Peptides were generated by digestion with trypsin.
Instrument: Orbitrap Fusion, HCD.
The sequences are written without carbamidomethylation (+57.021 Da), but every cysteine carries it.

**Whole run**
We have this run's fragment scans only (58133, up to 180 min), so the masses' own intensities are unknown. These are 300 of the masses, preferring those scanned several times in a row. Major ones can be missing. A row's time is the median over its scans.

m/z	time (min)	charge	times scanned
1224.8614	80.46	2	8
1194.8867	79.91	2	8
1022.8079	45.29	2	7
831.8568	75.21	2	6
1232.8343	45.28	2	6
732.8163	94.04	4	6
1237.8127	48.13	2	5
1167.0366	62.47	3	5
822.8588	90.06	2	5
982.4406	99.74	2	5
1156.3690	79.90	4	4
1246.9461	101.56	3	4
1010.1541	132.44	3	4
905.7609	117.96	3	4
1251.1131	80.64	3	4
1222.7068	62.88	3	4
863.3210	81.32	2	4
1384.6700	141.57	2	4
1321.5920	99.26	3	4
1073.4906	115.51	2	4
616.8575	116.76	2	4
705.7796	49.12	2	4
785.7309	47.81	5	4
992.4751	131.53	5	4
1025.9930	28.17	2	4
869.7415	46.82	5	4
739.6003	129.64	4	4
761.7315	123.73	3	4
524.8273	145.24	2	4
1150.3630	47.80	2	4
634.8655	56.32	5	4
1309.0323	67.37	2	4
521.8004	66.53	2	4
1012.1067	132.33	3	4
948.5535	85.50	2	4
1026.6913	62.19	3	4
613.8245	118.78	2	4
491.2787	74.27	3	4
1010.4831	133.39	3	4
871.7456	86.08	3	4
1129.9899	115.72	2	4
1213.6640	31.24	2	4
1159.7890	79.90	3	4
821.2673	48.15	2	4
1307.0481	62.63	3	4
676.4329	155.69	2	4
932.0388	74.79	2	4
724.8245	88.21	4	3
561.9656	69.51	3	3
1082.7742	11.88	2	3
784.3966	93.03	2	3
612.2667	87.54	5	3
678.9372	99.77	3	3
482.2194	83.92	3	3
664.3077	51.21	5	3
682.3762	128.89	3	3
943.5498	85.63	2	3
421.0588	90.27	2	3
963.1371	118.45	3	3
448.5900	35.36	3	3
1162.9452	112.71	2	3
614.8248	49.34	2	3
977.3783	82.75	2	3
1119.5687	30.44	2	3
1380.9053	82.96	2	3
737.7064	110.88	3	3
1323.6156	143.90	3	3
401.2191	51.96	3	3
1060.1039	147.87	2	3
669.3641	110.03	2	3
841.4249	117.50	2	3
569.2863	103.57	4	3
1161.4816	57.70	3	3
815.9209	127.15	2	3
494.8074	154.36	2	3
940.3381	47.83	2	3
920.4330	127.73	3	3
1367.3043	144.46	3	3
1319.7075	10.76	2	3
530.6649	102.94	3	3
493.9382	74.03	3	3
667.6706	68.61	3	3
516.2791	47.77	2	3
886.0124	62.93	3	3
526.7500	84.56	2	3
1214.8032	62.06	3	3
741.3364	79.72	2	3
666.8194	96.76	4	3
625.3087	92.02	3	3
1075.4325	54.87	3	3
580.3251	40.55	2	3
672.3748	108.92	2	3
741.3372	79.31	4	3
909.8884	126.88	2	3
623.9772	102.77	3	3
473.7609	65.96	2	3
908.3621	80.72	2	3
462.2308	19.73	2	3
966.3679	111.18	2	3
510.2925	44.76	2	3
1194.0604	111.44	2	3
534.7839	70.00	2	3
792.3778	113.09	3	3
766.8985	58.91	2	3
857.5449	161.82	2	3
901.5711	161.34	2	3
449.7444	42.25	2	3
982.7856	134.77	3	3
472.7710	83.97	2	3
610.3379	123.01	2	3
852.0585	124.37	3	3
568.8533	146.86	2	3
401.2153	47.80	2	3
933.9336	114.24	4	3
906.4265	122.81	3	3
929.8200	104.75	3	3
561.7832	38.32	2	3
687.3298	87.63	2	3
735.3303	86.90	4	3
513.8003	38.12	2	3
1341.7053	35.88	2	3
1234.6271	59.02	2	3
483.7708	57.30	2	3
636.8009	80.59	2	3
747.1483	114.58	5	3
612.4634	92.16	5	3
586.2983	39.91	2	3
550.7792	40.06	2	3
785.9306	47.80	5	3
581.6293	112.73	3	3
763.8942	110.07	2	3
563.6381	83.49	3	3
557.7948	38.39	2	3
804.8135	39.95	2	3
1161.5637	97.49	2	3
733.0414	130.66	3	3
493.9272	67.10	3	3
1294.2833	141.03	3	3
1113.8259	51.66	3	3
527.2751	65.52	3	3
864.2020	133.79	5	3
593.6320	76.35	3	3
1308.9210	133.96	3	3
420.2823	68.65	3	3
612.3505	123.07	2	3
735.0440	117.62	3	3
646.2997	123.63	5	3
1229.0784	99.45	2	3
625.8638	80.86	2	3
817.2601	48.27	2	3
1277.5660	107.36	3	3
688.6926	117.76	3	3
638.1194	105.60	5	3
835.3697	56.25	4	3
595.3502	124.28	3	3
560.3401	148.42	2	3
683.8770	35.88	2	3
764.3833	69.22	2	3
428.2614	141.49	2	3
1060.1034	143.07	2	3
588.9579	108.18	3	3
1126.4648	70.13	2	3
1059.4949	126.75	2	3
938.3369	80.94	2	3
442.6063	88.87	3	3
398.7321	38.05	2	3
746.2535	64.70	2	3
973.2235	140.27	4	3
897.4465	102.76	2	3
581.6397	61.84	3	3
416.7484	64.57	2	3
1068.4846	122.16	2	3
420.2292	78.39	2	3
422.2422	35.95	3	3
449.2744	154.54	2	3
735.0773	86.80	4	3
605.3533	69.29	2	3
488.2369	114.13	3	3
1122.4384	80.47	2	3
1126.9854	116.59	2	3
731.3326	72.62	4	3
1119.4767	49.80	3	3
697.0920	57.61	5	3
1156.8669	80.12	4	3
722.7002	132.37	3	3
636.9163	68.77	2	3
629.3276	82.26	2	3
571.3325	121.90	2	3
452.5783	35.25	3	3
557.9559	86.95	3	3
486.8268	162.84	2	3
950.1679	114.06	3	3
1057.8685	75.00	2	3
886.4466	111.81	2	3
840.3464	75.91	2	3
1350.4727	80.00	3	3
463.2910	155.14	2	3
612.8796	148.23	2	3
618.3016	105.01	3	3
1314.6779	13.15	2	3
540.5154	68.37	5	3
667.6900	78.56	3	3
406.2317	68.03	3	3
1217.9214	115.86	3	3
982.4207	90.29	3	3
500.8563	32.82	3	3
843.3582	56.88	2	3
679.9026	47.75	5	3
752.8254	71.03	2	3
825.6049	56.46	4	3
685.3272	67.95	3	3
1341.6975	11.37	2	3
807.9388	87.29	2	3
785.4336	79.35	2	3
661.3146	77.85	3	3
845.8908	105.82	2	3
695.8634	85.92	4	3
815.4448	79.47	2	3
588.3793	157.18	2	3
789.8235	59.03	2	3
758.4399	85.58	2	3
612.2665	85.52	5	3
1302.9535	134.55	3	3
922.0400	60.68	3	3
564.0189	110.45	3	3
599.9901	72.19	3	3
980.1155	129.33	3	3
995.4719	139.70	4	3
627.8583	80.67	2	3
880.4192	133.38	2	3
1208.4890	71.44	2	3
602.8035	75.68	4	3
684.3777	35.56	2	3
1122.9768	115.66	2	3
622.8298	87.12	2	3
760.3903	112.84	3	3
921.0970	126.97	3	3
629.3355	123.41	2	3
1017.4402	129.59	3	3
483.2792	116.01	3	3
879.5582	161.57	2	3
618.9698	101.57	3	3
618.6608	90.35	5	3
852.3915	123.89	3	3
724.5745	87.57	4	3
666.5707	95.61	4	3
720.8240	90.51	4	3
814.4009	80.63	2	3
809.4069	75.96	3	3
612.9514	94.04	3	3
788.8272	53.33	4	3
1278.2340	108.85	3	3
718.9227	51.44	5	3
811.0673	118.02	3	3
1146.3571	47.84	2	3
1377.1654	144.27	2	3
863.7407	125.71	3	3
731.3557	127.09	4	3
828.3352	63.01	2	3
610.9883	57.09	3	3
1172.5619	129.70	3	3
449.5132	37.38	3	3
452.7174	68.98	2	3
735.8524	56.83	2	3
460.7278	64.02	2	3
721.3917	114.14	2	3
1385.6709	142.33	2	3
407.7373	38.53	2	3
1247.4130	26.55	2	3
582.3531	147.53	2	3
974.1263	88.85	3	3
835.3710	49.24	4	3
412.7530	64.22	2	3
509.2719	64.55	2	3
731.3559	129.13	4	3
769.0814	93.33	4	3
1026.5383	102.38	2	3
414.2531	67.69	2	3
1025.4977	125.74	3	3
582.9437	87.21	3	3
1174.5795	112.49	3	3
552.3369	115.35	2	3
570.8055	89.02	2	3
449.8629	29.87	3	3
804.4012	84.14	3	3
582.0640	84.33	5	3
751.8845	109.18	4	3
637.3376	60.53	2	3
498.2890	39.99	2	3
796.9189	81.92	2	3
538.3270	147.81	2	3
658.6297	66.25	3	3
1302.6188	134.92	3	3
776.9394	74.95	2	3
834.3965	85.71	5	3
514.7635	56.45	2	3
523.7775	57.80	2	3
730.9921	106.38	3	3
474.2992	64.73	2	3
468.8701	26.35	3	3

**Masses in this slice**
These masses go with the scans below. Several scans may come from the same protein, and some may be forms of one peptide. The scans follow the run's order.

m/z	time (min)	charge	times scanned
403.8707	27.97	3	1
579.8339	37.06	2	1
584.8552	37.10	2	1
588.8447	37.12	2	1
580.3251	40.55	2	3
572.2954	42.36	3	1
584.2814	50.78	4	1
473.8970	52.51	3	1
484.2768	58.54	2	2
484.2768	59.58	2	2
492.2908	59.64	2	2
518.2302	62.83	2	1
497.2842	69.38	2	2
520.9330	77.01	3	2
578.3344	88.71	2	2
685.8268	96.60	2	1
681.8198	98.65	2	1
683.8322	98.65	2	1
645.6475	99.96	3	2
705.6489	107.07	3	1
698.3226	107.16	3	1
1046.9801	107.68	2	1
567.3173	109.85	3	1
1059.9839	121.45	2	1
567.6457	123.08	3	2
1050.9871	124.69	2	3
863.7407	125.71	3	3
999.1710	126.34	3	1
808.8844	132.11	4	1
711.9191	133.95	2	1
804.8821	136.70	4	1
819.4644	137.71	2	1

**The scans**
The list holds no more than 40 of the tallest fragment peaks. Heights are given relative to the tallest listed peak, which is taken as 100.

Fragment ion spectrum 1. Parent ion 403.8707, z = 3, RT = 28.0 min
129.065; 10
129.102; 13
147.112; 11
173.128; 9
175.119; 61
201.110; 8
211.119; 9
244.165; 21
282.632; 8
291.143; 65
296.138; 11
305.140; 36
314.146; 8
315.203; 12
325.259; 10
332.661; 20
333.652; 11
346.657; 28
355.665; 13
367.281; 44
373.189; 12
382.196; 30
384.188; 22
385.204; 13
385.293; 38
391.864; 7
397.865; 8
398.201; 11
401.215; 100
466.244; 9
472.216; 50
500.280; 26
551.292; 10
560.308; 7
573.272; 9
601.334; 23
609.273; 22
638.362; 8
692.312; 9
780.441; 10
Fragment annotation:
175.119: y1
201.110: y3++
211.119: b2-NH3
296.138: b5-H2O++
305.140: b5++
346.657: b6-H2O++
355.665: b6++
384.188: y3-NH3
397.865: p-H2O+++
398.201: p-H2O+++ isotope
401.215: y3
472.216: b4
500.280: y4
601.334: y5
609.273: b5
692.312: b6-H2O
Peptide candidates:
* AREDHTVPER, near certain, 99%

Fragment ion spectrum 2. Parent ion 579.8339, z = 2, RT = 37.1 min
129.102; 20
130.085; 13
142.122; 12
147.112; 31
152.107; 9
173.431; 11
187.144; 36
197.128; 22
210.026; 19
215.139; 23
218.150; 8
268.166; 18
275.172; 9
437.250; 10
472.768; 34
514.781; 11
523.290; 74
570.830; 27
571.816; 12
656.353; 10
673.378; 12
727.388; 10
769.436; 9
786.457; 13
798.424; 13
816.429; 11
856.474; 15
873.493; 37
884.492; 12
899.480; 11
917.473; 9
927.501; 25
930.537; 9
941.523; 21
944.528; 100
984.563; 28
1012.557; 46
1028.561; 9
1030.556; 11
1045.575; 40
Fragment annotation:
129.102: y1-H2O
130.085: y1-NH3
147.112: y1
187.144: a2
197.128: b2-H2O
215.139: b2
218.150: y2
268.166: b3-H2O
275.172: y3
437.250: y8++
472.768: y9++
514.781: y10-NH3++
523.290: y10++
570.830: p-H2O++
656.353: y6-NH3
673.378: y6
769.436: y7-NH3
786.457: y7
856.474: y8-NH3
873.493: y8
884.492: b8
927.501: y9-NH3
941.523: b9
944.528: y9
984.563: a10
1012.557: b10
1045.575: y10
Peptide candidates:
* LTASLRQNGAK, near certain, 99%

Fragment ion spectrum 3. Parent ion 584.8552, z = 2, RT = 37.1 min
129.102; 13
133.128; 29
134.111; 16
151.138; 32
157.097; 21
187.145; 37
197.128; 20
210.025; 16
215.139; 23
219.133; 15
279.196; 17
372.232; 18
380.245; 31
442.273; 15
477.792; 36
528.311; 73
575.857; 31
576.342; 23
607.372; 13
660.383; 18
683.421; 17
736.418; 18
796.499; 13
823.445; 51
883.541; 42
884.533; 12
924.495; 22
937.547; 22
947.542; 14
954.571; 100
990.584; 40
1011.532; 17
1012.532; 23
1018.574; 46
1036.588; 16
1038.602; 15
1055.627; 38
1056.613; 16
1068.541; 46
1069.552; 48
Against scan 2, this peptide measures about 10.04 Da heavier. Recurring here: that scan's b2. Moved by the same mass, divided by the ion's charge: that scan's y6 to 683.421, y7 to 796.499, y8 to 883.541, y8++ to 442.273, y9 to 954.571.
Fragment annotation:
133.128: y1-H2O
134.111: y1-NH3
151.138: y1
187.145: a2
197.128: b2-H2O
215.139: b2
279.196: y3
442.273: y8++
477.792: y9++
528.311: y10++
575.857: p-H2O++
576.342: p-NH3++
683.421: y6
796.499: y7
883.541: y8
937.547: y9-NH3
947.542: b9
954.571: y9
990.584: a10
1018.574: b10
1038.602: y10-NH3
1055.627: y10
Peptide candidates:
* LTASLR(+6.02)QNGAK(+4.03), near certain, 99%

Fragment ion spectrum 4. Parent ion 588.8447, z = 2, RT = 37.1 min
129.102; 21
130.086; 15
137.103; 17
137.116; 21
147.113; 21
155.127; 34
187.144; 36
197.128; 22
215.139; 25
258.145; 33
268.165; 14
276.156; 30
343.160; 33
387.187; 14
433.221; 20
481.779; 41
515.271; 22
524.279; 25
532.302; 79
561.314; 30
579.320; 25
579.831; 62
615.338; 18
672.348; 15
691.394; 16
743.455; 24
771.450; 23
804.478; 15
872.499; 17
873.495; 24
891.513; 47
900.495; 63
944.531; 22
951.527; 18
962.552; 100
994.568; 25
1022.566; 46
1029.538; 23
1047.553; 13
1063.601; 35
Relative to scan 2, the neutral mass is about 18.02 Da heavier. The peaks in common include that scan's b2. Moved by the same mass, divided by the ion's charge: scan 2's y6 to 691.394, y7 to 804.478, y8 to 891.513, y9 to 962.552, y9++ to 481.779.
Fragment annotation:
137.116: y1-H2O
155.127: y1
187.144: a2
197.128: b2-H2O
215.139: b2
268.165: b3-H2O
481.779: y9++
532.302: y10++
691.394: y6
804.478: y7
873.495: y8-H2O
891.513: y8
944.531: y9-H2O
951.527: b9
962.552: y9
994.568: a10
1022.566: b10
1063.601: y10
Peptide candidates:
* LTASLR(+10.01)QNGAK(+8.01), near certain, 99%

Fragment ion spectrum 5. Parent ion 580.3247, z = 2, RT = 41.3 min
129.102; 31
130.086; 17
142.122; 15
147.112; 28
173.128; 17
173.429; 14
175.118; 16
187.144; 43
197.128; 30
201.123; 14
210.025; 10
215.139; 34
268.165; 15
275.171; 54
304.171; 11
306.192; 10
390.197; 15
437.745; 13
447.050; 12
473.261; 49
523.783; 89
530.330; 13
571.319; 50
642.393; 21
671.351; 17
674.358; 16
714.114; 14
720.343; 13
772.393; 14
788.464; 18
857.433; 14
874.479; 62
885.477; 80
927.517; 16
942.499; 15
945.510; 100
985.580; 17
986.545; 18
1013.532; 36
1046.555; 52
Compared with scan 2, this peptide measures about 0.98 Da heavier. The peaks in common include that scan's b2, y1 and y3. Moved by the same mass: scan 2's b8 to 885.477, b9 to 942.499, b10 to 1013.532, y6 to 674.358, y8 to 874.479.
Fragment annotation:
129.102: y1-H2O
130.086: y1-NH3
147.112: y1
187.144: a2
197.128: b2-H2O
201.123: y2-NH3
215.139: b2
268.165: b3-H2O
275.171: y3
390.197: y4
437.745: y8++
473.261: y9++
523.783: y10++
571.319: p-H2O++
642.393: b6
674.358: y6
874.479: y8
885.477: b8
942.499: b9
945.510: y9
1013.532: b10
1046.555: y10
Peptide candidates:
* LTASLRQN(+0.98)GAK, near certain, 99%

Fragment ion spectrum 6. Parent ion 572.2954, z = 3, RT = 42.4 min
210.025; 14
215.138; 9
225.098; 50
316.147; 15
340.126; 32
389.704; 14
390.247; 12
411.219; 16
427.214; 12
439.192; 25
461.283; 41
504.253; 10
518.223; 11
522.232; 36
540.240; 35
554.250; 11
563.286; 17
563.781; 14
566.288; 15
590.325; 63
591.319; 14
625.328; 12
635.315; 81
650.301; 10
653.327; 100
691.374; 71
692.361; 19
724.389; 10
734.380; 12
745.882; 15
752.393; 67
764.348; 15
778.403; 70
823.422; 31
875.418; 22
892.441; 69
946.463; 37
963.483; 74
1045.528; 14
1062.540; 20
Fragment annotation:
215.138: internal-TI
225.098: b2
316.147: internal-DVT
340.126: b3
389.704: y7++
390.247: y3
439.192: b4
461.283: y4
504.253: b10-NH3++
522.232: b5-H2O
540.240: b5
563.286: b11++
566.288: p-H2O+++
590.325: y5
625.328: a6
635.315: b6-H2O
653.327: b6
691.374: y6
734.380: b7-H2O
745.882: y14++
752.393: b7
778.403: y7
823.422: b8
875.418: y8-NH3
892.441: y8
946.463: y9-NH3
963.483: y9
1045.528: y10-NH3
1062.540: y10
Peptide candidates:
* SHDVTIVANSTEASRK, near certain, 99%

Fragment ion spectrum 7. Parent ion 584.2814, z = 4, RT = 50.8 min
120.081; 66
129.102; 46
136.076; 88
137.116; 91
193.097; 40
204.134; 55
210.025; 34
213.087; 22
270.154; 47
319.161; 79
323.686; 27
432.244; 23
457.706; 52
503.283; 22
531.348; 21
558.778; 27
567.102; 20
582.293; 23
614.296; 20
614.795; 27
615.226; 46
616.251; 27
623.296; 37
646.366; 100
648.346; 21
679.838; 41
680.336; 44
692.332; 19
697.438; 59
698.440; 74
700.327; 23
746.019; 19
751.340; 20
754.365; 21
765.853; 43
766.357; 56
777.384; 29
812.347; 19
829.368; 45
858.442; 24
Fragment annotation:
120.081: immonium F
129.102: y1-H2O
204.134: y2
319.161: y3
432.244: y4
503.283: y5
558.778: y10++
614.296: y11-H2O++
614.795: y11-H2O++ isotope
623.296: y11++
679.838: y12++
680.336: y12++ isotope
700.327: b6
765.853: b13-NH3++
766.357: b13-NH3++ isotope
812.347: b7-NH3
829.368: b7
Peptide candidates:
* VNKDNEEFLESNKM(+15.99)HAIN(+0.98)GK, very likely, 85%
* anything else, long shot, 15%

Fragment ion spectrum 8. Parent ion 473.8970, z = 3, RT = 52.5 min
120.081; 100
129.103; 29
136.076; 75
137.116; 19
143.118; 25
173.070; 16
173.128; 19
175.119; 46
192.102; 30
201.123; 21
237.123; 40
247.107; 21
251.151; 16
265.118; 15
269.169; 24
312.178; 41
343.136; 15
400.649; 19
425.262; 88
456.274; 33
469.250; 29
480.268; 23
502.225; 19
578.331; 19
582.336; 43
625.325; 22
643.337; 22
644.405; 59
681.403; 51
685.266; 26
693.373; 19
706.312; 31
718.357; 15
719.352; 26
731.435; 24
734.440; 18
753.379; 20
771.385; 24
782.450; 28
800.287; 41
Fragment annotation:
120.081: immonium F
175.119: y1
312.178: y2
425.262: y3
502.225: b5
643.337: y4
706.312: b7
771.385: y6
Peptide candidates:
* KNDGSFGAW(+31.99)LHR, very likely, 90%

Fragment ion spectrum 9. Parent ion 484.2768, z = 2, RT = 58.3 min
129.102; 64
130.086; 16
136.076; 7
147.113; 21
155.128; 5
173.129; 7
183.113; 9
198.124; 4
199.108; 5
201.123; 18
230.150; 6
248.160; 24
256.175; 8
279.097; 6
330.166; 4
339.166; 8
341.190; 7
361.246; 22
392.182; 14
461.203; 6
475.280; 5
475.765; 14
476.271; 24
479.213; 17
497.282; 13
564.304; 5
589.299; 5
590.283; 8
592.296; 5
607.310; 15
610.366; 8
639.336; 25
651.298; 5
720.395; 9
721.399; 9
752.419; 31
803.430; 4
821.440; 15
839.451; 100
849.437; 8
Fragment annotation:
129.102: y1-H2O
130.086: y1-NH3
136.076: immonium Y
147.113: y1
173.129: internal-SL-CO
183.113: internal-SL-H2O
198.124: b2-H2O
199.108: b2-NH3
201.123: internal-SL
230.150: y2-H2O
248.160: y2
279.097: internal-YD
330.166: internal-DLT
361.246: y3
392.182: internal-LYD
475.765: p-NH3++
476.271: y4
479.213: internal-SLYD
589.299: b5-H2O
590.283: b5-NH3
607.310: b5
639.336: y5
720.395: b6
752.419: y6
803.430: b7-H2O
821.440: b7
839.451: y7
Peptide candidates:
* KSLYDLTK, near certain, 99%

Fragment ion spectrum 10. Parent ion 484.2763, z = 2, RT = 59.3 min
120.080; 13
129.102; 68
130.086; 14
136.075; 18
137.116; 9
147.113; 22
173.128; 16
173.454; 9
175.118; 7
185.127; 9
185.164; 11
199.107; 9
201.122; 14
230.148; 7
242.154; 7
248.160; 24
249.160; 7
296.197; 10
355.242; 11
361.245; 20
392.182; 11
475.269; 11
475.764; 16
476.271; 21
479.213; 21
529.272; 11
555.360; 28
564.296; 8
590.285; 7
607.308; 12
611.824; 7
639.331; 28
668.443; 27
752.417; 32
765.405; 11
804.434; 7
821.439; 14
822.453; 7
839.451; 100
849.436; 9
Same precursor as scan 9. The peaks in common include that scan's b7, y1, y2, y3, y4, y5, y6 and y7.
Fragment annotation:
129.102: y1-H2O
130.086: y1-NH3
136.075: immonium Y
147.113: y1
173.128: internal-SL-CO
199.107: b2-NH3
201.122: internal-SL
230.148: y2-H2O
248.160: y2
361.245: y3
392.182: internal-LYD
475.269: p-H2O++
475.764: p-NH3++
476.271: y4
479.213: internal-SLYD
590.285: b5-NH3
607.308: b5
639.331: y5
752.417: y6
821.439: b7
839.451: y7
Peptide candidates:
* KSLYDLTK, near certain, 99%

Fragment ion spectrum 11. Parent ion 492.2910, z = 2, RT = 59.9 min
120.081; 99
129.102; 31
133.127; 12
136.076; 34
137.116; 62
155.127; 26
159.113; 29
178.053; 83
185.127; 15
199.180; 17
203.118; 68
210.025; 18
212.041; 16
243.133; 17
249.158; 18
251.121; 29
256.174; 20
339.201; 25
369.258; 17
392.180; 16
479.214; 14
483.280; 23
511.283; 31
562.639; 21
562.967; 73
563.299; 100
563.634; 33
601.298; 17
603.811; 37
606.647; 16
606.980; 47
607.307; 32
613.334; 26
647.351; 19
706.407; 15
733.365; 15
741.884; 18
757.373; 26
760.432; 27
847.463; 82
Fragment annotation:
136.076: immonium Y
137.116: y1-H2O
155.127: y1
256.174: y2
369.258: y3
483.280: p-H2O++
647.351: y5
760.432: y6
847.463: y7
Peptide candidates:
* K(+8.01)SLYDLTK(+8.01), near certain, 99%

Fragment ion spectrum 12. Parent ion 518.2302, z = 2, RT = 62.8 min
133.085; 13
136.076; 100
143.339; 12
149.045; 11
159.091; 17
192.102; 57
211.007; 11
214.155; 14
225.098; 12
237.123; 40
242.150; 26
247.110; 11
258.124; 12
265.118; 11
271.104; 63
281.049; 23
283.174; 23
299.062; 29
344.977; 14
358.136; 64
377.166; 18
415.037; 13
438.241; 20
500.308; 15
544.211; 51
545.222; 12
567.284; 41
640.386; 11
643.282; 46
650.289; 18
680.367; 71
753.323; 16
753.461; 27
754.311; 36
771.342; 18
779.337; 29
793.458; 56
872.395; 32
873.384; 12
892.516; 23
Fragment annotation:
136.076: immonium Y
159.091: immonium W
225.098: internal-SH
237.123: a2
247.110: b2-H2O
265.118: b2
271.104: y2
358.136: y3
377.166: y6-H2O++
544.211: y4
643.282: y5
754.311: y6-NH3
771.342: y6
872.395: y7
Peptide candidates:
* YTQVWSHD, near certain, 99%

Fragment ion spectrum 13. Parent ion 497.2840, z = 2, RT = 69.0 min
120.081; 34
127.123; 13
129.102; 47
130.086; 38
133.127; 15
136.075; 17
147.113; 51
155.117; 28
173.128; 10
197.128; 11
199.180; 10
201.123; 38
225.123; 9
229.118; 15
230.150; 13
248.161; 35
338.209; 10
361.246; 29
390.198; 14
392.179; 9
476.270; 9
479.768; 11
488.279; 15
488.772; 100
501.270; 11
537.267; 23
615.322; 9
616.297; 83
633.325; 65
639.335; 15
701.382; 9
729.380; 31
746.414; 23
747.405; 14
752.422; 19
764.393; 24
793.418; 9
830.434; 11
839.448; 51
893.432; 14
Relative to scan 9, the neutral mass is about 26.01 Da heavier. Shared peaks include scan 9's y1, y2, y3, y4, y5, y6 and y7. Shifted by that mass: that scan's b5 to 633.325, b6 to 746.414.
Fragment annotation:
127.123: a1
129.102: y1-H2O
130.086: y1-NH3
136.075: immonium Y
147.113: y1
155.117: b1
173.128: internal-SL-CO
201.123: internal-SL
225.123: b2-NH3
229.118: internal-DL
230.150: y2-H2O
248.161: y2
338.209: b3-NH3
361.246: y3
392.179: internal-LYD
476.270: y4
488.279: p-H2O++
488.772: p-NH3++
501.270: b4-NH3
615.322: b5-H2O
616.297: b5-NH3
633.325: b5
639.335: y5
729.380: b6-NH3
746.414: b6
752.422: y6
830.434: b7-NH3
839.448: y7
Peptide candidates:
* (+26.02)-KSLYDLTK, very likely, 90%

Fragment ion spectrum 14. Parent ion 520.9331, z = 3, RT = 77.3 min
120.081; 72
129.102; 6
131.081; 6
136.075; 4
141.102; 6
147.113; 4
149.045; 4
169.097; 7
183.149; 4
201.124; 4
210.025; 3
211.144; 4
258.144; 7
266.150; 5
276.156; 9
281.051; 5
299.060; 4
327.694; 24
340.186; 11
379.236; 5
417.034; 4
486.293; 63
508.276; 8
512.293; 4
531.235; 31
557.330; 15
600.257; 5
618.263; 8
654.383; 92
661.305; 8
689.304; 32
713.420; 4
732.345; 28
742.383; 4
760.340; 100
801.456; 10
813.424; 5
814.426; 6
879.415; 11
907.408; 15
Fragment annotation:
120.081: immonium F
129.102: y1-H2O
141.102: internal-PA-CO
147.113: y1
169.097: internal-PA
183.149: internal-PI-CO
211.144: internal-PI
258.144: y2-H2O
266.150: internal-PAP
276.156: y2
327.694: y6++
340.186: internal-PIE
379.236: internal-PAPI
486.293: y4
508.276: internal-PAPIE
531.235: b4
557.330: y5
600.257: b5-H2O
618.263: b5
654.383: y6
661.305: a6
689.304: b6
732.345: a7
760.340: b7
801.456: y7
879.415: a8
907.408: b8
Peptide candidates:
* CRVN(+0.98)SAAFPAPIEK, near certain, 98%

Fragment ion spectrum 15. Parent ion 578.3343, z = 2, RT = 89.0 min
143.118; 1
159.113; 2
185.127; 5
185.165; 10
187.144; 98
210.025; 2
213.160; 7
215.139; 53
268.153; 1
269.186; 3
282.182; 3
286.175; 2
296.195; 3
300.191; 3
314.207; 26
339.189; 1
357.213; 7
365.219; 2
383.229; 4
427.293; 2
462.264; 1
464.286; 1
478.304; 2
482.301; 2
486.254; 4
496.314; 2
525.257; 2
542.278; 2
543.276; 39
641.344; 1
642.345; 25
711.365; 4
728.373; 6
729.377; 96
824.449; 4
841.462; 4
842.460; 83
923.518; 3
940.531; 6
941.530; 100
Fragment annotation:
185.127: y1
185.165: internal-IV-CO
187.144: a2
213.160: internal-IV
215.139: b2
282.182: internal-VLS-H2O
286.175: y2
296.195: b3-H2O
300.191: internal-VLS
314.207: b3
357.213: y3
427.293: b4
462.264: y9-H2O++
486.254: y4
496.314: b5-H2O
543.276: y5
642.345: y6
711.365: y7-H2O
729.377: y7
824.449: y8-H2O
842.460: y8
923.518: y9-H2O
941.530: y9
Peptide candidates:
* TIVLSVGEATR(+10.01), near certain, 99%

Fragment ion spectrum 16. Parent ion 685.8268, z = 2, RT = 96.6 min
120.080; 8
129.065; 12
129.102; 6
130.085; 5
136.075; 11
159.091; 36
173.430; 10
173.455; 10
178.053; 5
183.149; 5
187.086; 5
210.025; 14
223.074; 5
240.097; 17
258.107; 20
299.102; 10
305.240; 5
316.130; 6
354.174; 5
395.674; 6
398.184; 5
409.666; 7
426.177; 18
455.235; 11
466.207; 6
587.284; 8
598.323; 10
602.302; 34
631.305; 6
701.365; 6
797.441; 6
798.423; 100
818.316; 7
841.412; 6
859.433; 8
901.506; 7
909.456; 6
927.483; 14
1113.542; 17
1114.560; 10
Fragment annotation:
120.080: immonium F
159.091: immonium W
240.097: b2-H2O
258.107: b2
316.130: internal-WE
426.177: b3-H2O
455.235: y4
587.284: internal-PVFQD
602.302: y5
701.365: y6
798.423: y7
909.456: y8-H2O
927.483: y8
1113.542: y9
Peptide candidates:
* EQWEPVFQDGK(+8.01), near certain, 99%

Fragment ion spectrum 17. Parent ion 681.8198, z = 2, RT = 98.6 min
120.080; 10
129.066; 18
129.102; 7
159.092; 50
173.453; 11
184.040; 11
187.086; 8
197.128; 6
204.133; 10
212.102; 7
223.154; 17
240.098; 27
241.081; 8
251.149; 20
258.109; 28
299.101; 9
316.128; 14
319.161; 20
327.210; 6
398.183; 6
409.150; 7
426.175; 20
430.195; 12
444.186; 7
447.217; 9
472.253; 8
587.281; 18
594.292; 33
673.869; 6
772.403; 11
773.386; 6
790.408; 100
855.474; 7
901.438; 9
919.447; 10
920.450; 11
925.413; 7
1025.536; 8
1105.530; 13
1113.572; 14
Against scan 16, the neutral mass is about 8.01 Da lighter. The peaks in common include scan 16's b2. Shifted by that mass: scan 16's y4 to 447.217, y5 to 594.292, y7 to 790.408, y9 to 1105.530.
Fragment annotation:
120.080: immonium F
129.102: y1-H2O
159.092: immonium W
197.128: internal-PV
204.133: y2
240.098: b2-H2O
241.081: b2-NH3
258.109: b2
316.128: internal-WE
319.161: y3
426.175: b3-H2O
430.195: y4-NH3
444.186: b3
447.217: y4
472.253: internal-PVFQ
587.281: internal-PVFQD
594.292: y5
772.403: y7-H2O
773.386: y7-NH3
790.408: y7
901.438: y8-H2O
919.447: y8
920.450: y8 isotope
1105.530: y9
Peptide candidates:
* EQWEPVFQDGK, near certain, 99%

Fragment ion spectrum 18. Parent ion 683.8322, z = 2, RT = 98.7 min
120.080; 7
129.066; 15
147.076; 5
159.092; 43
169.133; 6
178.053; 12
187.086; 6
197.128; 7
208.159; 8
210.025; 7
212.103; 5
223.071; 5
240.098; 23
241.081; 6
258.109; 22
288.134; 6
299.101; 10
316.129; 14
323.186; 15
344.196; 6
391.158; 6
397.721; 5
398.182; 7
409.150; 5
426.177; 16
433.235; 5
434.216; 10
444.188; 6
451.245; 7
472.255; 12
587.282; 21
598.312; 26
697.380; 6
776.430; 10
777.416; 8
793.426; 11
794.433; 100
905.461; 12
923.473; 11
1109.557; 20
Relative to scan 17, the neutral mass is about 4.02 Da heavier. The peaks in common include that scan's b2 and b3. Shifted by that mass: that scan's y2 to 208.159, y3 to 323.186, y4 to 451.245, y5 to 598.312, y7 to 794.433.
Fragment annotation:
120.080: immonium F
159.092: immonium W
169.133: internal-PV-CO
197.128: internal-PV
208.159: y2
240.098: b2-H2O
241.081: b2-NH3
258.109: b2
288.134: internal-WE-CO
316.129: internal-WE
323.186: y3
344.196: internal-PVF
391.158: internal-FQD
397.721: y7++
426.177: b3-H2O
433.235: y4-H2O
434.216: y4-NH3
444.188: b3
451.245: y4
472.255: internal-PVFQ
587.282: internal-PVFQD
598.312: y5
697.380: y6
776.430: y7-H2O
794.433: y7
905.461: y8-H2O
923.473: y8
1109.557: y9
Peptide candidates:
* EQWEPVFQDGK(+4.03), near certain, 99%

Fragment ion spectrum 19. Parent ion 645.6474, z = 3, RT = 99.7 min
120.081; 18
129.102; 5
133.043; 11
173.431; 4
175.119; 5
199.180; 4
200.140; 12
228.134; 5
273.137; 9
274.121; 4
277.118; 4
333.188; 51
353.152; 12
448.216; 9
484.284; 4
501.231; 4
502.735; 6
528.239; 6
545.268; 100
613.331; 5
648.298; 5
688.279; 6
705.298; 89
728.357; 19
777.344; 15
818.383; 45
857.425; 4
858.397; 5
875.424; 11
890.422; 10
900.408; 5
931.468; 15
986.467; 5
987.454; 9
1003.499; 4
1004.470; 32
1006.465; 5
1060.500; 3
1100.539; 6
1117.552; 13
Fragment annotation:
120.081: immonium F
133.043: immonium C(cam)
175.119: y1
200.140: a2
228.134: b2
273.137: y5++
274.121: internal-LC
277.118: internal-FE
333.188: y3
353.152: y6++
448.216: y4
484.284: b4
501.231: internal-KQED
502.735: b8++
528.239: y5-NH3
545.268: y5
613.331: b5
705.298: y6
728.357: b6
818.383: y7
858.397: b7-NH3
875.424: b7
931.468: y8
986.467: b8-H2O
1004.470: b8
1060.500: y9
1117.552: b9
Peptide candidates:
* NLKQEDFELLCPDGTR, near certain, 99%

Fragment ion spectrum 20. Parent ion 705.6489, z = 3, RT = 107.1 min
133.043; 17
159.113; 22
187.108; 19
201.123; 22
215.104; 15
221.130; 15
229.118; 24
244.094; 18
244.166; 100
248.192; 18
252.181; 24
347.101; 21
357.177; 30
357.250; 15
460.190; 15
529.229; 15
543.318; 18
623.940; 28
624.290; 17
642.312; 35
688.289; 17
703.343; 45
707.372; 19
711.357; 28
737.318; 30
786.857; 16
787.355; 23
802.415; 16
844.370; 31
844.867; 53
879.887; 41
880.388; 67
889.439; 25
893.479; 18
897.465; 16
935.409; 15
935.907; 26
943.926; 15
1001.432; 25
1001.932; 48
Fragment annotation:
133.043: immonium C(cam)
159.113: internal-SV-CO
187.108: internal-SV
201.123: a2
215.104: internal-DV
229.118: b2
244.094: internal-DQ
244.166: y2
347.101: internal-CGE
357.177: b3
357.250: y3
460.190: internal-CGEL
543.318: y5
642.312: b6
703.343: y6
737.318: y13++
786.857: y14++
787.355: y14++ isotope
802.415: y7
844.370: y15++
844.867: y15++ isotope
879.887: y16++
880.388: y16++ isotope
889.439: y8
935.409: y17-NH3++
935.907: y17-NH3++ isotope
943.926: y17++
1001.432: y18++
1001.932: y18++ isotope
Peptide candidates:
* LDQADVVDCSTSVCGELPK with a sodium ion in place of a proton (+21.982 Da) (unlocalised), very likely, 90%

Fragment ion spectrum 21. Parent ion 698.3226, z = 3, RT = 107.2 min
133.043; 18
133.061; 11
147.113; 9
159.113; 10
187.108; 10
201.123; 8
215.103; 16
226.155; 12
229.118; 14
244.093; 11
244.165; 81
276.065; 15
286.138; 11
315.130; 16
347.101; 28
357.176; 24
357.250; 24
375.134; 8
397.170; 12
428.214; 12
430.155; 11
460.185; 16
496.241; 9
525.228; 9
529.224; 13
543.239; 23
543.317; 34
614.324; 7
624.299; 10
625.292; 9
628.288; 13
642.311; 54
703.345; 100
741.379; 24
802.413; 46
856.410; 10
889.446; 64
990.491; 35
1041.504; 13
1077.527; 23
Compared with scan 20, this peptide measures about 21.98 Da lighter. The peaks in common include scan 20's b3, b6, y2, y3, y5, y6, y7 and y8.
Fragment annotation:
133.043: immonium C(cam)
147.113: y1
159.113: internal-SV-CO
187.108: internal-SV
201.123: a2
215.103: internal-DV
226.155: y2-H2O
229.118: b2
244.093: internal-DQ
244.165: y2
276.065: internal-DC
286.138: internal-ADV
315.130: internal-DQA
347.101: internal-CGE
357.176: b3
357.250: y3
375.134: internal-VDC
428.214: b4
430.155: internal-DQAD
460.185: internal-CGEL
525.228: b5-H2O
543.239: b5
543.317: y5
624.299: b6-H2O
642.311: b6
703.345: y6
741.379: b7
802.413: y7
856.410: b8
889.446: y8
990.491: y9
1077.527: y10
Peptide candidates:
* LDQADVVDCSTSVCGELPK, near certain, 99%

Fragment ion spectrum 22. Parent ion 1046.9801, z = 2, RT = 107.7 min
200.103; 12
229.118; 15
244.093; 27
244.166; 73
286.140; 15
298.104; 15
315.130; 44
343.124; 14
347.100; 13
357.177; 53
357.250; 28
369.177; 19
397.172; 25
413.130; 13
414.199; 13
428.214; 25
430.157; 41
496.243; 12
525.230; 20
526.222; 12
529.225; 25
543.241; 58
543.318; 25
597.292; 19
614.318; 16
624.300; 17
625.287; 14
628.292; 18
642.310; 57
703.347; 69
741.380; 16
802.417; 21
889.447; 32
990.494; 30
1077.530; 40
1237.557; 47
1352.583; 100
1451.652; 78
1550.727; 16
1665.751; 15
The same neutral mass as scan 21, at another charge. Recurring here: scan 21's y2, y3, y5, y6, y7, y8, y9 and y10.
Fragment annotation:
200.103: internal-QA
229.118: b2
244.093: internal-DQ
244.166: y2
286.140: internal-ADV
315.130: internal-DQA
347.100: internal-CGE
357.177: b3
357.250: y3
414.199: internal-QADV
428.214: b4
430.157: internal-DQAD
525.230: b5-H2O
543.241: b5
543.318: y5
614.318: a6
624.300: b6-H2O
625.287: b6-NH3
642.310: b6
703.347: y6
741.380: b7
802.417: y7
889.447: y8
990.494: y9
1077.530: y10
1237.557: y11
1352.583: y12
1451.652: y13
1550.727: y14
1665.751: y15
Peptide candidates:
* LDQADVVDCSTSVCGELPK, near certain, 99%

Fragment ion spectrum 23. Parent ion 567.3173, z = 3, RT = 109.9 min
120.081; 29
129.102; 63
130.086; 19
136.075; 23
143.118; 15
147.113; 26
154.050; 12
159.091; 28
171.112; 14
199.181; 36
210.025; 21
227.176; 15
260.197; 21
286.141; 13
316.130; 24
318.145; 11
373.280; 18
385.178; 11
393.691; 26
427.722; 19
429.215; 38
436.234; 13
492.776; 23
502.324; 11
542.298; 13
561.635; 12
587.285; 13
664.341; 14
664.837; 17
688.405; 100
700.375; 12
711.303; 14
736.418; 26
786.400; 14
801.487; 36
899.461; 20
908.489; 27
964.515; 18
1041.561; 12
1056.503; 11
Fragment annotation:
129.102: y1-H2O
130.086: y1-NH3
147.113: y1
159.091: immonium W
199.181: internal-LI-CO
227.176: internal-LI
260.197: y2
316.130: internal-WE
373.280: y3
385.178: b7-NH3++
393.691: b7++
429.215: internal-IWE
502.324: y4
542.298: b5
561.635: p-NH3+++
664.341: b11++
664.837: b11++ isotope
688.405: y5
801.487: y6
899.461: b8
Peptide candidates:
* KNNGKEDLIWEILK, near certain, 99%

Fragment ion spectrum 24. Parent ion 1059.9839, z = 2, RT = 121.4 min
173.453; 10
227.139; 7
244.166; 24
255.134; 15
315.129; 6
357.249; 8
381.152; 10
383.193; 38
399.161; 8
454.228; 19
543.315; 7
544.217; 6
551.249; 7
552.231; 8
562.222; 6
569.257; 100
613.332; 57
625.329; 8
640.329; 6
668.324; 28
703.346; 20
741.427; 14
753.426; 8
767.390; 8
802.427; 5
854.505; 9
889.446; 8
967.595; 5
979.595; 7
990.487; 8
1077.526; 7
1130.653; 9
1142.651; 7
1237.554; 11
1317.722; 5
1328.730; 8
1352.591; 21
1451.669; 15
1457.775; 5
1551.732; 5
Compared with scan 21, the neutral mass is about 26.01 Da heavier. Recurring here: scan 21's y2, y3, y5, y6, y8, y9 and y10. Moved by the same mass: that scan's b2 to 255.134, b3 to 383.193, b4 to 454.228, b5 to 569.257, b6 to 668.324.
Fragment annotation:
227.139: a2
244.166: y2
255.134: b2
315.129: internal-DQA
357.249: y3
383.193: b3
454.228: b4
543.315: y5
551.249: b5-H2O
552.231: b5-NH3
569.257: b5
640.329: a6
668.324: b6
703.346: y6
767.390: b7
889.446: y8
990.487: y9
1077.526: y10
1237.554: y11
1352.591: y12
1451.669: y13
Peptide candidates:
* (+26.02)-LDQADVVDCSTSVCGELPK, very likely, 90%

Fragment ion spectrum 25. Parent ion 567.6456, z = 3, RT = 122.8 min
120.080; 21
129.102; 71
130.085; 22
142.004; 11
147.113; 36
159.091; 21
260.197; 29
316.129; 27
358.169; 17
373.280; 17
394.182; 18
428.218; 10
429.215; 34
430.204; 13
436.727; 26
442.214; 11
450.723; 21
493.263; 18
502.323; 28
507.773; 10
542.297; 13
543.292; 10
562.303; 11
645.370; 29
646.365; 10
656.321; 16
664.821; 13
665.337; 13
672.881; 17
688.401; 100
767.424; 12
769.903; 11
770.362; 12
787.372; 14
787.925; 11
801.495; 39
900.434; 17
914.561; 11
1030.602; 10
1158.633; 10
Compared with scan 23, the neutral mass is about 0.98 Da heavier. Recurring here: that scan's y1, y2, y3, y4, y5 and y6. Moved by the same mass, divided by the ion's charge: scan 23's b5 to 543.292, b7++ to 394.182, b8 to 900.434, b11++ to 664.821.
Fragment annotation:
129.102: y1-H2O
130.085: y1-NH3
147.113: y1
159.091: immonium W
260.197: y2
316.129: internal-WE
358.169: b3
373.280: y3
394.182: b7++
429.215: internal-IWE
442.214: b8-NH3++
450.723: b8++
502.323: y4
542.297: internal-LIWE
543.292: b5
656.321: b11-NH3++
664.821: b11++
688.401: y5
787.372: b7
801.495: y6
900.434: b8
914.561: y7
1158.633: y9
Peptide candidates:
* KNN(+0.98)GKEDLIWEILK, likely, 80%
* KN(+0.98)NGKEDLIWEILK, long shot, 15%

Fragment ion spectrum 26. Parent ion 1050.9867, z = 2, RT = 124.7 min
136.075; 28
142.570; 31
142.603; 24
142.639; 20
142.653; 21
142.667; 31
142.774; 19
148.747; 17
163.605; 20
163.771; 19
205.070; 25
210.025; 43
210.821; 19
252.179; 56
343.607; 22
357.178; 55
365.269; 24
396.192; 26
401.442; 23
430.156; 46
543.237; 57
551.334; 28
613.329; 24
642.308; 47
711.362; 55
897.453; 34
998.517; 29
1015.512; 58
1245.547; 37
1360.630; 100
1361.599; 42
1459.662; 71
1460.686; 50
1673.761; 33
Compared with scan 21, this peptide measures about 8.01 Da heavier. Shared peaks include that scan's b3, b5 and b6. Shifted by that mass: that scan's y2 to 252.179, y3 to 365.269, y5 to 551.334, y6 to 711.362, y8 to 897.453.
Fragment annotation:
252.179: y2
357.178: b3
365.269: y3
430.156: internal-DQAD
543.237: b5
551.334: y5
642.308: b6
711.362: y6
897.453: y8
998.517: y9
1245.547: y11
1459.662: y13
1673.761: y15
Peptide candidates:
* LDQADVVDCSTSVCGELPK(+8.01), near certain, 99%

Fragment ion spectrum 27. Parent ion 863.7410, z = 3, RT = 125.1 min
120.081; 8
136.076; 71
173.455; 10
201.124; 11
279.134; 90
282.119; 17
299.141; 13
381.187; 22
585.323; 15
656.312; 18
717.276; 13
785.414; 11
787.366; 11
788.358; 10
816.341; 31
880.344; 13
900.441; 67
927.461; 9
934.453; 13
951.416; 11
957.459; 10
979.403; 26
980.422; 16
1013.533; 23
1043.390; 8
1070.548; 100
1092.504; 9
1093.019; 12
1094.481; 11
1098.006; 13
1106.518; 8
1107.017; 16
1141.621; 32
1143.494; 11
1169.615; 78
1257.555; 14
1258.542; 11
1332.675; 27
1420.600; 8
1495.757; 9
Fragment annotation:
120.081: immonium F
136.076: immonium Y
201.124: b2
279.134: y2
282.119: internal-GSH
381.187: internal-GSHV
585.323: b11++
785.414: b7
787.366: y7
900.441: b8
934.453: y8
957.459: b16-NH3++
1013.533: b9
1070.548: b10
1094.481: y9
1098.006: b19-NH3++
1106.518: b19++
1107.017: b19++ isotope
1141.621: a11
1169.615: b11
1257.555: y10
1332.675: b12
1420.600: y11
1495.757: b13
Peptide candidates:
* ISRVEAEDLGVYYCFQGSHVPY, near certain, 99%

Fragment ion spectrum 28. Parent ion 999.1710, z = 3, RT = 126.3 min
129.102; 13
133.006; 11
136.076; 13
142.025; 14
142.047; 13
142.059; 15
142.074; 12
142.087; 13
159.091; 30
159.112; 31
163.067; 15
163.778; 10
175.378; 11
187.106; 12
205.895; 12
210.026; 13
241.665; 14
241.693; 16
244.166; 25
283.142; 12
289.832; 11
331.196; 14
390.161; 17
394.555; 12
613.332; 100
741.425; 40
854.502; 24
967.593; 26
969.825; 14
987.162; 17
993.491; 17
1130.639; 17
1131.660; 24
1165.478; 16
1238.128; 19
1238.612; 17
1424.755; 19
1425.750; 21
Fragment annotation:
129.102: y1-H2O
136.076: immonium Y
159.091: immonium W
159.112: a2
187.106: b2
244.166: y2
283.142: internal-PGQ
331.196: y3
613.332: y6
741.425: y7
Peptide candidates:
* VSITCKASQDVTTAVSWYQQKPGQSPK with an M+1 precursor, long shot, 30%
* VSITCKASQDVSTTVAWYQQKPGQSPK with an M+1 precursor, long shot, 25%
* anything else, toss-up, 45%

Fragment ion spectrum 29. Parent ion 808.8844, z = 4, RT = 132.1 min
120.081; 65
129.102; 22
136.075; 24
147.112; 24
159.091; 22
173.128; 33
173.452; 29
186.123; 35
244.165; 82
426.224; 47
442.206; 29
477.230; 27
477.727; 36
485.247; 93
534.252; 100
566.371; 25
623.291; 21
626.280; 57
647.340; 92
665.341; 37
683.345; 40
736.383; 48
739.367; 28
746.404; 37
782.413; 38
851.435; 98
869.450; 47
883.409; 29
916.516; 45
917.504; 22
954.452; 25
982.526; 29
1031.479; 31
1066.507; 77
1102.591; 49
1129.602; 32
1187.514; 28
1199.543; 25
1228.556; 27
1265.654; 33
Fragment annotation:
129.102: y1-H2O
136.075: immonium Y
147.112: y1
159.091: immonium W
186.123: a2
442.206: b8++
477.230: y4
477.727: b9++
534.252: y5
623.291: b6
647.340: y6
746.404: y7
851.435: y15++
883.409: b8
916.516: y9
954.452: b9
1066.507: y19++
1102.591: y10
1187.514: b21++
1265.654: y11
Peptide candidates:
* NVAHNSLM(+15.99)AM(+15.99)AEETGEHLYWGLVLGSQDK, near certain, 99%

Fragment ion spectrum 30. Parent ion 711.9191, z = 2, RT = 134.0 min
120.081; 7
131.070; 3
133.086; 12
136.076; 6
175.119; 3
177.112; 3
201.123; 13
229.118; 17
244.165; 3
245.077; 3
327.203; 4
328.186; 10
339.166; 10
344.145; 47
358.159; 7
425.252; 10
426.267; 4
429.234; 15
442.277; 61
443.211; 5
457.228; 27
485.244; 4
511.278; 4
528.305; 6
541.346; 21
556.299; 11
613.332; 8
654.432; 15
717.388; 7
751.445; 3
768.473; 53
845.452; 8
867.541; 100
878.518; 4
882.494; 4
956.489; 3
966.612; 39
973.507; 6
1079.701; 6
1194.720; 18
Fragment annotation:
175.119: y1
201.123: a2
229.118: b2
245.077: internal-ED
327.203: internal-VNL
328.186: internal-DLV
344.145: b3
358.159: internal-EDL
425.252: y4-NH3
429.234: a4
442.277: y4
457.228: b4
528.305: a5
541.346: y5
556.299: b5
654.432: y6
751.445: y7-NH3
768.473: y7
867.541: y8
882.494: b8
966.612: y9
1079.701: y10
1194.720: y11
Peptide candidates:
* VEDLVVNLVPLGR, near certain, 99%

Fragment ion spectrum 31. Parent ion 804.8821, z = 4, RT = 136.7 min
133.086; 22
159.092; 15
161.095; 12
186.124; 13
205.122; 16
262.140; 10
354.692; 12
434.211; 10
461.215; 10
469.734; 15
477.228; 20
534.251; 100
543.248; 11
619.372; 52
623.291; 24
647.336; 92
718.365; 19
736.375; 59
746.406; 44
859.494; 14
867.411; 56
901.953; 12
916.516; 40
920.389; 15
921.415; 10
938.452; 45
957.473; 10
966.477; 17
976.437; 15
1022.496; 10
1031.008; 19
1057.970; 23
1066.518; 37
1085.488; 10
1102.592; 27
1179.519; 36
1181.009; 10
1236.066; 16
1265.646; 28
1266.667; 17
Relative to scan 29, this peptide measures about 16.01 Da lighter. The peaks in common include that scan's y4, y5, y6, y7, y9, y10, y11 and y19++. Moved by the same mass, divided by the ion's charge: scan 29's b8 to 867.411, b8++ to 434.211, b9 to 938.452, b9++ to 469.734, b21++ to 1179.519.
Fragment annotation:
159.092: immonium W
186.124: a2
262.140: y2
434.211: b8++
461.215: b9-NH3++
469.734: b9++
477.228: y4
534.251: y5
543.248: b10++
623.291: b6
647.336: y6
718.365: b7-H2O
736.375: b7
746.406: y7
859.494: y8
867.411: b8
901.953: y16++
916.516: y9
921.415: b9-NH3
938.452: b9
957.473: y17-H2O++
966.477: y17++
976.437: b18++
1022.496: y18-NH3++
1031.008: y18++
1057.970: b19++
1066.518: y19++
1085.488: b10
1102.592: y10
1179.519: b21++
1236.066: b22++
1265.646: y11
Peptide candidates:
* NVAHNSLMAM(+15.99)AEETGEHLYWGLVLGSQDK, near certain, 99%

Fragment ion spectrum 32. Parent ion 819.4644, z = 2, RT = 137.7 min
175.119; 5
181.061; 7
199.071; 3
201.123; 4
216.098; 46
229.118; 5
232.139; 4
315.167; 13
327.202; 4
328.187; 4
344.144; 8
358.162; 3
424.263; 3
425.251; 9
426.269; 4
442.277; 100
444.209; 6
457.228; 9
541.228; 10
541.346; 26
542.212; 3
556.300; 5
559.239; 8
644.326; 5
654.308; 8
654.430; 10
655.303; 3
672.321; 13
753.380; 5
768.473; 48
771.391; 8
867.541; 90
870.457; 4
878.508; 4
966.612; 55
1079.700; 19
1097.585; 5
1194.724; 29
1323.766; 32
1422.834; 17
Relative to scan 30, the neutral mass is about 215.09 Da heavier. The peaks in common include scan 30's y4, y5, y6, y7, y8, y9, y10 and y11. Moved by the same mass: scan 30's b2 to 444.209 (b4 here), b3 to 559.239 (b5 here), b4 to 672.321 (b6 here), b5 to 771.391 (b7 here), b8 to 1097.585 (b10 here).
Fragment annotation:
175.119: y1
199.071: b2-NH3
201.123: internal-VE-CO
216.098: b2
229.118: internal-VE
232.139: y2
315.167: b3
327.202: internal-VNL
328.187: internal-DLV
344.144: internal-VED
358.162: internal-EDL
425.251: y4-NH3
426.269: internal-LVVN
442.277: y4
444.209: b4
457.228: internal-VEDL
541.228: b5-H2O
541.346: y5
542.212: b5-NH3
559.239: b5
644.326: a6
654.308: b6-H2O
654.430: y6
672.321: b6
753.380: b7-H2O
768.473: y7
771.391: b7
867.541: y8
870.457: b8
966.612: y9
1079.700: y10
1097.585: b10
1194.724: y11
1323.766: y12
1422.834: y13
Peptide candidates:
* SQVEDLVVNLVPLGR, near certain, 99%

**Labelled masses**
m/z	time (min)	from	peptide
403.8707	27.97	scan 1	AREDHTVPER
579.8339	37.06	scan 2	LTASLRQNGAK
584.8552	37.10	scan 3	LTASLR(+6.02)QNGAK(+4.03)
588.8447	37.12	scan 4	LTASLR(+10.01)QNGAK(+8.01)
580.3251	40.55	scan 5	LTASLRQN(+0.98)GAK
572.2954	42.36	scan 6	SHDVTIVANSTEASRK
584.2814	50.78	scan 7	VNKDNEEFLESNKM(+15.99)HAIN(+0.98)GK
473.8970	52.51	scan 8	KNDGSFGAW(+31.99)LHR
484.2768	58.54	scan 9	KSLYDLTK
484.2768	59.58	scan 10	KSLYDLTK
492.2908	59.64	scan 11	K(+8.01)SLYDLTK(+8.01)
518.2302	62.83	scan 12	YTQVWSHD
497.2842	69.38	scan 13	(+26.02)-KSLYDLTK
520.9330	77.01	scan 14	CRVN(+0.98)SAAFPAPIEK
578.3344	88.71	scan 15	TIVLSVGEATR(+10.01)
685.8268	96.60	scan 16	EQWEPVFQDGK(+8.01)
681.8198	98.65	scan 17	EQWEPVFQDGK
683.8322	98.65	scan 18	EQWEPVFQDGK(+4.03)
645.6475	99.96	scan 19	NLKQEDFELLCPDGTR
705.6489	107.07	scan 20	LDQADVVDCSTSVCGELPK and a sodium ion in place of a proton (+21.982 Da), position not fixed by the fragments
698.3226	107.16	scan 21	LDQADVVDCSTSVCGELPK
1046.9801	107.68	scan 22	LDQADVVDCSTSVCGELPK
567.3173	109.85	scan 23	KNNGKEDLIWEILK
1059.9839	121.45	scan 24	(+26.02)-LDQADVVDCSTSVCGELPK
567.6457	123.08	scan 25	KNN(+0.98)GKEDLIWEILK (site uncertain)
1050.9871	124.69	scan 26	LDQADVVDCSTSVCGELPK(+8.01)
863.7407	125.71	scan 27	ISRVEAEDLGVYYCFQGSHVPY
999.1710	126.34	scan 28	VSITCKASQDVTTAVSWYQQKPGQSPK with an M+1 precursor (only a guess)
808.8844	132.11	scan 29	NVAHNSLM(+15.99)AM(+15.99)AEETGEHLYWGLVLGSQDK
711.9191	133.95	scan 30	VEDLVVNLVPLGR
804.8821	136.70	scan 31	NVAHNSLMAM(+15.99)AEETGEHLYWGLVLGSQDK
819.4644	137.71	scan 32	SQVEDLVVNLVPLGR